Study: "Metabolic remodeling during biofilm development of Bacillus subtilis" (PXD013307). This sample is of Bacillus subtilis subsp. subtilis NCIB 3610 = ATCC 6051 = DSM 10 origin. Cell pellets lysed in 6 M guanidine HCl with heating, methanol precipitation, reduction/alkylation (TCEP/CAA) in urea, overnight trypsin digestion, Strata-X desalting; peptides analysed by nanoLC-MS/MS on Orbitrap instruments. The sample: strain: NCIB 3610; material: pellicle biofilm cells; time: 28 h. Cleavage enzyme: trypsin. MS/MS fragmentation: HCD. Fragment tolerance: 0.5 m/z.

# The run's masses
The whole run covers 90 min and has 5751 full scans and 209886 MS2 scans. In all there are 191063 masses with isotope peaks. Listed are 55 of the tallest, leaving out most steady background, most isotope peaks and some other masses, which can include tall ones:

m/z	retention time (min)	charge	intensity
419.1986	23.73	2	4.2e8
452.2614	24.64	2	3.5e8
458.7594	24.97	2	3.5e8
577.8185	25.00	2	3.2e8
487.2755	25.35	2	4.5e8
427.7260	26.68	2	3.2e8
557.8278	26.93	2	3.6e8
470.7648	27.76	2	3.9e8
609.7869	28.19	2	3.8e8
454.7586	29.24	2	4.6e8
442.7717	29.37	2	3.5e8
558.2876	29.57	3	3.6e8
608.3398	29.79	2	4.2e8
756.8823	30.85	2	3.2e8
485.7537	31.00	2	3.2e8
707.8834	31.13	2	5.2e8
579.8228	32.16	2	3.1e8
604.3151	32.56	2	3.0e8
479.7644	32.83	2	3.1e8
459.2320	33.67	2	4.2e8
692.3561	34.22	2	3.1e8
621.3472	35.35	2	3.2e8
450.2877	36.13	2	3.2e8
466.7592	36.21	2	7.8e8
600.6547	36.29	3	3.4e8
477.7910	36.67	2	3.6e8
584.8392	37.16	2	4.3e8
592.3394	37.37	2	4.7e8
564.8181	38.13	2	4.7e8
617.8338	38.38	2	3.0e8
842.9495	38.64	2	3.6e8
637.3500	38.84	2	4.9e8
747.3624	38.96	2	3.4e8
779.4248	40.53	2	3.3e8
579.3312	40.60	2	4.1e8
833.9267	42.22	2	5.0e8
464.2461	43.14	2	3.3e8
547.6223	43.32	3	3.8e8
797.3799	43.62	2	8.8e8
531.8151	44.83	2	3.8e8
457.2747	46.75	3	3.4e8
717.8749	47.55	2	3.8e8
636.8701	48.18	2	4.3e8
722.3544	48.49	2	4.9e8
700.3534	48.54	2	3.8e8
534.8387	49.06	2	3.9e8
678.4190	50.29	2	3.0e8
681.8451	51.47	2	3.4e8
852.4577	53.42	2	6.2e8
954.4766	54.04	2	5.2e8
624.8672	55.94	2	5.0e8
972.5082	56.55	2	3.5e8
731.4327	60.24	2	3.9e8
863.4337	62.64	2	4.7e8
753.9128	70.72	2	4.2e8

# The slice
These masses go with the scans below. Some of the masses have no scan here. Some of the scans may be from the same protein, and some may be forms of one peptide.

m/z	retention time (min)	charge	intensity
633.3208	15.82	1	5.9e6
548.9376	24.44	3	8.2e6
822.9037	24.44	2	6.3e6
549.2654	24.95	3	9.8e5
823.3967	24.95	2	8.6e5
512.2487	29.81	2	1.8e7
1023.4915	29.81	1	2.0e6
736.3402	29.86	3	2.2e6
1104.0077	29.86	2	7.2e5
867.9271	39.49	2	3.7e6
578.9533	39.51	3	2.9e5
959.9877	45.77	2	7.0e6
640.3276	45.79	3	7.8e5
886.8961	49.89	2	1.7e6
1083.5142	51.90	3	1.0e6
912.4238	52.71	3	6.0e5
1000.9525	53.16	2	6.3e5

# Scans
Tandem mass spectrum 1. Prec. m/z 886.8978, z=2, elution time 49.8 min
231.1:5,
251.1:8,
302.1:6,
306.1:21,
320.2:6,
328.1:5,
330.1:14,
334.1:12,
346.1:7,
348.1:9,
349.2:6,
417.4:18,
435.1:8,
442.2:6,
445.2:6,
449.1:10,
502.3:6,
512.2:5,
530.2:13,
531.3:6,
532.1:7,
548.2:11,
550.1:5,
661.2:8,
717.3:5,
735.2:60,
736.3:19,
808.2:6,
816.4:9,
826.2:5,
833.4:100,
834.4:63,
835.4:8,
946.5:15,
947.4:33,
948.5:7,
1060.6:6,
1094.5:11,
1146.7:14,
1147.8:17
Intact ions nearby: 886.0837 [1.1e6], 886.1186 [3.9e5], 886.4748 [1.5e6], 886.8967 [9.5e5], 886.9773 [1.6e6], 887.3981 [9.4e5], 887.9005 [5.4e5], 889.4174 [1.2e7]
Matches:
  FWDTEFPDPGGTEFK, 0.90
Ions assigned: 306.1: a2, 334.1: b2, 449.1: b3, 532.1: b4-H2O, 548.2: y10 2+, 550.1: b4, 661.2: b5-H2O, 717.3: y7-H2O, 735.2: y7, 736.3: y7 M+1, 808.2: b6-H2O, 826.2: b6, 833.4: y8-NH3, 834.4: y8-NH3 M+1, 947.4: y9, 948.5: y9 M+1, 1094.5: y10

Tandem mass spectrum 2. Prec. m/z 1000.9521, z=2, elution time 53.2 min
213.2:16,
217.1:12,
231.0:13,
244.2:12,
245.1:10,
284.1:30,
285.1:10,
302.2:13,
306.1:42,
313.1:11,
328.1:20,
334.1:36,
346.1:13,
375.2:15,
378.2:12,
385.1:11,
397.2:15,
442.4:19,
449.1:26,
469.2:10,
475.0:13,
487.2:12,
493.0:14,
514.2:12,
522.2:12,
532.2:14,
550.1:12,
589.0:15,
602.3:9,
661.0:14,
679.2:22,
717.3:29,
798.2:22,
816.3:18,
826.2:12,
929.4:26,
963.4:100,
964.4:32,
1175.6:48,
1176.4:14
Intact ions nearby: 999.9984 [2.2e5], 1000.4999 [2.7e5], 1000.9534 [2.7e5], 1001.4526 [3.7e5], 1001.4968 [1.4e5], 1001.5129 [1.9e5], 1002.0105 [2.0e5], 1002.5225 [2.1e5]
Compared with scan 1, this peptide measures about 228.11 Da heavier. Recurring here: scan 1's b2, b3, b4 and b6. Shifted by that mass: scan 1's y7 to 963.4 (y9 here), y9 to 1175.6 (y11 here).
Matches:
  FWDTEFPDPGGTEFKVE, 0.99
Ions assigned: 306.1: a2, 334.1: b2, 375.2: y3, 449.1: b3, 522.2: y4 or a4, 532.2: b4-H2O, 550.1: b4, 679.2: b5, 798.2: a6, 826.2: b6, 963.4: y9, 964.4: y9 M+1, 1175.6: y11, 1176.4: y11 M+1

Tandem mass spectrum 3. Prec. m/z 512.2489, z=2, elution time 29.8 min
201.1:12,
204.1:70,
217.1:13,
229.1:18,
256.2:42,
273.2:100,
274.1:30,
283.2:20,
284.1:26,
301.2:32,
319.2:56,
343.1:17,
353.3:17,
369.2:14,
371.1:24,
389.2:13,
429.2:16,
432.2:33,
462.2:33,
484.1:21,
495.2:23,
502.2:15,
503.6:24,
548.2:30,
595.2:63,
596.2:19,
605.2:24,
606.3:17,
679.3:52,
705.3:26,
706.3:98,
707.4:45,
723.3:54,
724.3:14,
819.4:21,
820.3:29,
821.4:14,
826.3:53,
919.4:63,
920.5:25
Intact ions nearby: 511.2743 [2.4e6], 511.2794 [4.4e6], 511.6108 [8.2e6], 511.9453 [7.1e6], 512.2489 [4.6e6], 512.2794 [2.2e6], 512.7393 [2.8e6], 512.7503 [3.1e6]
Matches:
  NWQYIDGK, 0.99
Ions assigned: 204.1: y2, 273.2: a2, 283.2: b2-H2O, 284.1: b2-NH3, 301.2: b2, 319.2: y3, 429.2: b3, 432.2: y4, 595.2: y5, 596.2: y5 M+1, 705.3: b5, 723.3: y6, 724.3: y6 M+1, 820.3: b6, 821.4: b6 M+1

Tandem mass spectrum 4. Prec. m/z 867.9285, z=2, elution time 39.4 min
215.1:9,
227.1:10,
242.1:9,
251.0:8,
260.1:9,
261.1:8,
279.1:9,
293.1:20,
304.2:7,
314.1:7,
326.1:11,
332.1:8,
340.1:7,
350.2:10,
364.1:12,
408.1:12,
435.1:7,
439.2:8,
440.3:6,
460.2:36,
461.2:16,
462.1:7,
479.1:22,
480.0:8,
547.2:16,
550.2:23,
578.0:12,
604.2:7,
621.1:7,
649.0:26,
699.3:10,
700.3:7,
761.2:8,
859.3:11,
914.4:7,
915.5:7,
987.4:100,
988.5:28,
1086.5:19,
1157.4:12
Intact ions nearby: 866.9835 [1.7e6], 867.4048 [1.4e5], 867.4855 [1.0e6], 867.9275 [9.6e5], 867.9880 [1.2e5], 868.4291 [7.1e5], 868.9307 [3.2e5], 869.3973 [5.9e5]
Matches:
  VDYEAAVPEITSPTDK, 0.90
Ions assigned: 215.1: b2, 350.2: a3, 460.2: y4, 479.1: a4, 547.2: y5, 550.2: a5, 578.0: b5, 621.1: a6, 649.0: b6, 761.2: y7, 987.4: y9, 988.5: y9 M+1, 1086.5: y10, 1157.4: y11

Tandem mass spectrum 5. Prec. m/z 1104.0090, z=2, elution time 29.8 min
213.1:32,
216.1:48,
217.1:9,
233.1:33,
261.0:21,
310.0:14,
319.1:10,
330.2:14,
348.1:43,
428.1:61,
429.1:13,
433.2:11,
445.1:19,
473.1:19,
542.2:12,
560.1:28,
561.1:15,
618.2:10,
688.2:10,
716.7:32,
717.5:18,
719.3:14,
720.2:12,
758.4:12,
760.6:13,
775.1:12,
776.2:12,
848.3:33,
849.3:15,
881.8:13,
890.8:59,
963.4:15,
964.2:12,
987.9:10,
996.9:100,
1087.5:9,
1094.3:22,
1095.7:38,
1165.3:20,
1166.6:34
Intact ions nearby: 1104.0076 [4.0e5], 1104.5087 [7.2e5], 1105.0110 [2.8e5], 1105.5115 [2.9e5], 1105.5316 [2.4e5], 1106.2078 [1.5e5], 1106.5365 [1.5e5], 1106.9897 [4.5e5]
Matches:
  SKPDPYSPGLAMDETGQNSGR, 0.99
Ions assigned: 216.1: b2, 319.1: y3, 428.1: b4, 429.1: b4 M+1, 433.2: y4, 618.2: y6, 688.2: b6, 716.7: y14 2+, 719.3: y7, 758.4: b7-NH3, 760.6: y15 2+, 775.1: b7, 848.3: y8, 849.3: y8 M+1, 890.8: y17 2+, 963.4: y9, 996.9: y19 2+, 1094.3: y10, 1165.3: y11

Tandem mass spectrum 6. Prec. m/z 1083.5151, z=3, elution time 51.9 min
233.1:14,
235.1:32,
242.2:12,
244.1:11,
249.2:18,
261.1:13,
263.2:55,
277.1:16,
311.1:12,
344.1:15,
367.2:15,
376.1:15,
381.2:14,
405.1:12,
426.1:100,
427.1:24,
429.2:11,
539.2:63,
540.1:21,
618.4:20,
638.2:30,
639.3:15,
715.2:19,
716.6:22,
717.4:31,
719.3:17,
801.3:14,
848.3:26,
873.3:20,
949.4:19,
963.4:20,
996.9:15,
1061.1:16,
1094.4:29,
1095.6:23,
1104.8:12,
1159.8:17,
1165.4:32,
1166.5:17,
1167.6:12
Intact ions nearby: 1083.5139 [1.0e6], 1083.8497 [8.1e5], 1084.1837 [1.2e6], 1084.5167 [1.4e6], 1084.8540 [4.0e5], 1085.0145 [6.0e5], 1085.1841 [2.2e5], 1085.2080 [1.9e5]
Against scan 5, this peptide measures about 1041.52 Da heavier. The peaks in common include scan 5's y7, y8, y9, y10, y11, y14 2+ and y19 2+.
Matches:
  DFYLVYIQSKPDPYSPGLAMDETGQNSGR, 0.99
Ions assigned: 235.1: a2, 263.2: b2, 426.1: b3, 427.1: b3 M+1, 539.2: b4, 540.1: b4 M+1, 638.2: b5, 639.3: b5 M+1, 716.6: y14 2+, 719.3: y7, 801.3: b6, 848.3: y8, 963.4: y9, 996.9: y19 2+, 1094.4: y10, 1165.4: y11, 1166.5: y11 M+1

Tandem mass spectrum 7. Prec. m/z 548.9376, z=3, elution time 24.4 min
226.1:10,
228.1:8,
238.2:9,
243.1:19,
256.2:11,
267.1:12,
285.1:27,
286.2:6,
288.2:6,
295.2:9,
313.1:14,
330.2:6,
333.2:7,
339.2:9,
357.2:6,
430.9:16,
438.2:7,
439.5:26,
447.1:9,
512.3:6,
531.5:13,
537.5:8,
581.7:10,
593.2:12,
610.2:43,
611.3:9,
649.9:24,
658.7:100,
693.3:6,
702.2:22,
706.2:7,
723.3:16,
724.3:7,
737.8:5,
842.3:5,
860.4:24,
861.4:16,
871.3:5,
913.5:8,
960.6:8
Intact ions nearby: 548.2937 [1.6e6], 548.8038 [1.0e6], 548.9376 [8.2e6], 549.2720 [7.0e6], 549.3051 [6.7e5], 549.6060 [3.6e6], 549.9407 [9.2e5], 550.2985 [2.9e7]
Matches:
  GNASPGTTVHIYNGEK, 0.99
Ions assigned: 226.1: b3-NH3, 243.1: b3, 313.1: b4-NH3, 330.2: b4, 333.2: y3, 430.9: y7 2+, 439.5: y12 3+, 447.1: y4, 581.7: y10 2+, 593.2: y5-NH3, 610.2: y5, 611.3: y5 M+1, 658.7: y12 2+, 702.2: y13 2+, 706.2: y6-NH3, 723.3: y6, 724.3: y6 M+1, 737.8: y14 2+, 842.3: y7-H2O, 860.4: y7, 861.4: y7 M+1

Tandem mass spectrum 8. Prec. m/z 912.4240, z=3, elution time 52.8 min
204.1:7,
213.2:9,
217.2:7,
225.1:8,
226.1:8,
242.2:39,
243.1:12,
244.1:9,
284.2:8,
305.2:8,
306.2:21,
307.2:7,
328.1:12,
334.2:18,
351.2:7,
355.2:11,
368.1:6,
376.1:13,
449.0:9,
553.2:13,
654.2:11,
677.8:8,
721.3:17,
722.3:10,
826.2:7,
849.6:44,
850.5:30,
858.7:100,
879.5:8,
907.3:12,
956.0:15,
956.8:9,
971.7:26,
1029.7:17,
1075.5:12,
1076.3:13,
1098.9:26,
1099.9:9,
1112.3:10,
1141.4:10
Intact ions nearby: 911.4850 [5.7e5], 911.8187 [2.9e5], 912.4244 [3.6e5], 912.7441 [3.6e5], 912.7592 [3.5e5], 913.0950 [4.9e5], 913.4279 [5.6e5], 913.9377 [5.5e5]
Relative to scan 2, the neutral mass is about 734.36 Da heavier. Shared peaks include that scan's b2, b3 and b6.
Matches:
  FWDTEFPDPGGTEFKVEVYDATGK, 0.90
Ions assigned: 204.1: y2, 225.1: b3 2+, 305.2: y3, 306.2: a2, 334.2: b2, 376.1: y4, 449.0: b3, 654.2: y6, 826.2: b6, 849.6: y16 2+, 907.3: y17 2+

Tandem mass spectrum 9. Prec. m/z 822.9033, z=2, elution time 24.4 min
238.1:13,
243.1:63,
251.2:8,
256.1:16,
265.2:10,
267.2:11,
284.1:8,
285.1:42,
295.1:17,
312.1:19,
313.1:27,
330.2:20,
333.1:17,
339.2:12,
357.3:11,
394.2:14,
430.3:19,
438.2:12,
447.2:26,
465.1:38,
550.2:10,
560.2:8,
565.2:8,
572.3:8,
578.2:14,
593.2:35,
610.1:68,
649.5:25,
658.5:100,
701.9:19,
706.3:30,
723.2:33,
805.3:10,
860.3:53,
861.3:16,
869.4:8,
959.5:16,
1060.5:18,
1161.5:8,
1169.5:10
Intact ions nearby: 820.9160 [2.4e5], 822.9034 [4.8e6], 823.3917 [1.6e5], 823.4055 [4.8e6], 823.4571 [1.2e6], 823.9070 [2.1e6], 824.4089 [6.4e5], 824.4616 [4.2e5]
The same neutral mass as scan 7, at another charge and at about the same time. The peaks in common include that scan's b3, b4, y3, y4, y6, y7, y12 2+ and y13 2+.
Matches:
  GNASPGTTVHIYNGEK, 0.99
Ions assigned: 243.1: b3, 312.1: b4-H2O, 313.1: b4-NH3, 330.2: b4, 333.1: y3, 447.2: y4, 572.3: y10-H2O 2+, 593.2: y5-NH3, 610.1: y5 or y11 2+, 658.5: y12 2+, 701.9: y13 2+, 706.3: y6-NH3, 723.2: y6, 860.3: y7, 861.3: y7 M+1, 959.5: y8, 1060.5: y9, 1161.5: y10

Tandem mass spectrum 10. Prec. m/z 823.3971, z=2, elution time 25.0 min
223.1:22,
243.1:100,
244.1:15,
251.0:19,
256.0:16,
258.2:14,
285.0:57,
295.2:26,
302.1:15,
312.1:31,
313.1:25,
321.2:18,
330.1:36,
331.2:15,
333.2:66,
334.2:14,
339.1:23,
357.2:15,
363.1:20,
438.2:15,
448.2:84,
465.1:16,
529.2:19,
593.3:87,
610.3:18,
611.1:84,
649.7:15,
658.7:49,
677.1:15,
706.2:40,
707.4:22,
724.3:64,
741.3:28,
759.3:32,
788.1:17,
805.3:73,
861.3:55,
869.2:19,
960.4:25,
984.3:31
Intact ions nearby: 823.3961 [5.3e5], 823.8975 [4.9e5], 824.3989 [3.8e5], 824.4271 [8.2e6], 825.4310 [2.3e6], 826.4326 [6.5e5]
Against scan 9, the neutral mass is about 0.99 Da heavier. Recurring here: that scan's b3, b4, y3 and y12 2+.
Matches:
  GNASPGTTVHIYN(deam)GEK, 0.90
Ions assigned: 243.1: b3, 258.2: y2-H2O, 302.1: a4, 312.1: b4-H2O, 330.1: b4, 333.2: y3, 448.2: y4, 610.3: y11 2+, 611.1: y5, 658.7: y12 2+, 724.3: y6, 861.3: y7, 960.4: y8

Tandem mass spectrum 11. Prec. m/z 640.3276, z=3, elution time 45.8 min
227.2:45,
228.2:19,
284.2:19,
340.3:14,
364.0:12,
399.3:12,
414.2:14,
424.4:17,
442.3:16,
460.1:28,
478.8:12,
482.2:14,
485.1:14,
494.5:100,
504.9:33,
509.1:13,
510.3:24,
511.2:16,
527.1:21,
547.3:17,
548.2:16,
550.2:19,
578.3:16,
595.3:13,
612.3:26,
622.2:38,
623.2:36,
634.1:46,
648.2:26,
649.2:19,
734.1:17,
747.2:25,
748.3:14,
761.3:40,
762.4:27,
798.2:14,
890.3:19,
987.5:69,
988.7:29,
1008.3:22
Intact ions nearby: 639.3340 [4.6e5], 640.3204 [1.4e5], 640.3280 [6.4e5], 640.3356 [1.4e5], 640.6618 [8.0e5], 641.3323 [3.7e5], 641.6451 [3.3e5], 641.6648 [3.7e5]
Against scan 4, this peptide measures about 184.12 Da heavier. The peaks in common include scan 4's y4, y5, y7 and y9. Shifted by that mass: scan 4's b2 to 399.3 (b4 here).
Matches:
  ALVDYEAAVPEITSPTDK, 0.99
Ions assigned: 284.2: b3, 399.3: b4, 442.3: y4-H2O, 460.1: y4, 494.5: y9 2+, 547.3: y5, 648.2: y6, 761.3: y7, 890.3: y8, 987.5: y9

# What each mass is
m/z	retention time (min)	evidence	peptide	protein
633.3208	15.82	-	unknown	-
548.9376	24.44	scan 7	GNASPGTTVHIYNGEK	bpr
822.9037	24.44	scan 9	GNASPGTTVHIYNGEK	bpr
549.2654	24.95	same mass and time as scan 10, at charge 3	GNASPGTTVHIYN(deam)GEK	bpr
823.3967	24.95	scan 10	GNASPGTTVHIYN(deam)GEK	bpr
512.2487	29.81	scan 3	NWQYIDGK	bpr
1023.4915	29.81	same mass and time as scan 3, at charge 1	NWQYIDGK	bpr
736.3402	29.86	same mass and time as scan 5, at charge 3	SKPDPYSPGLAMDETGQNSGR	bpr
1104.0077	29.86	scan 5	SKPDPYSPGLAMDETGQNSGR	bpr
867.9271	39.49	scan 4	VDYEAAVPEITSPTDK	bpr
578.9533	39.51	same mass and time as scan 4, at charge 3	VDYEAAVPEITSPTDK	bpr
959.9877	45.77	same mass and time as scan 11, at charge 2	ALVDYEAAVPEITSPTDK	bpr
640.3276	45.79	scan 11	ALVDYEAAVPEITSPTDK	bpr
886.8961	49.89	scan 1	FWDTEFPDPGGTEFK	bpr
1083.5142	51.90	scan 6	DFYLVYIQSKPDPYSPGLAMDETGQNSGR	bpr
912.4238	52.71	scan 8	FWDTEFPDPGGTEFKVEVYDATGK	bpr
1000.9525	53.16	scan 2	FWDTEFPDPGGTEFKVE	bpr

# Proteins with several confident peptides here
- Scans 1, 2, 3, 4, 5, 6, 7, 8, 9, 10 and 11: 9 peptides of Bacillopeptidase F (bpr, P16397). These scans cover residues 1037-1060, 1097-1133, 1148-1165 and 1177-1192 of its 1433 residues.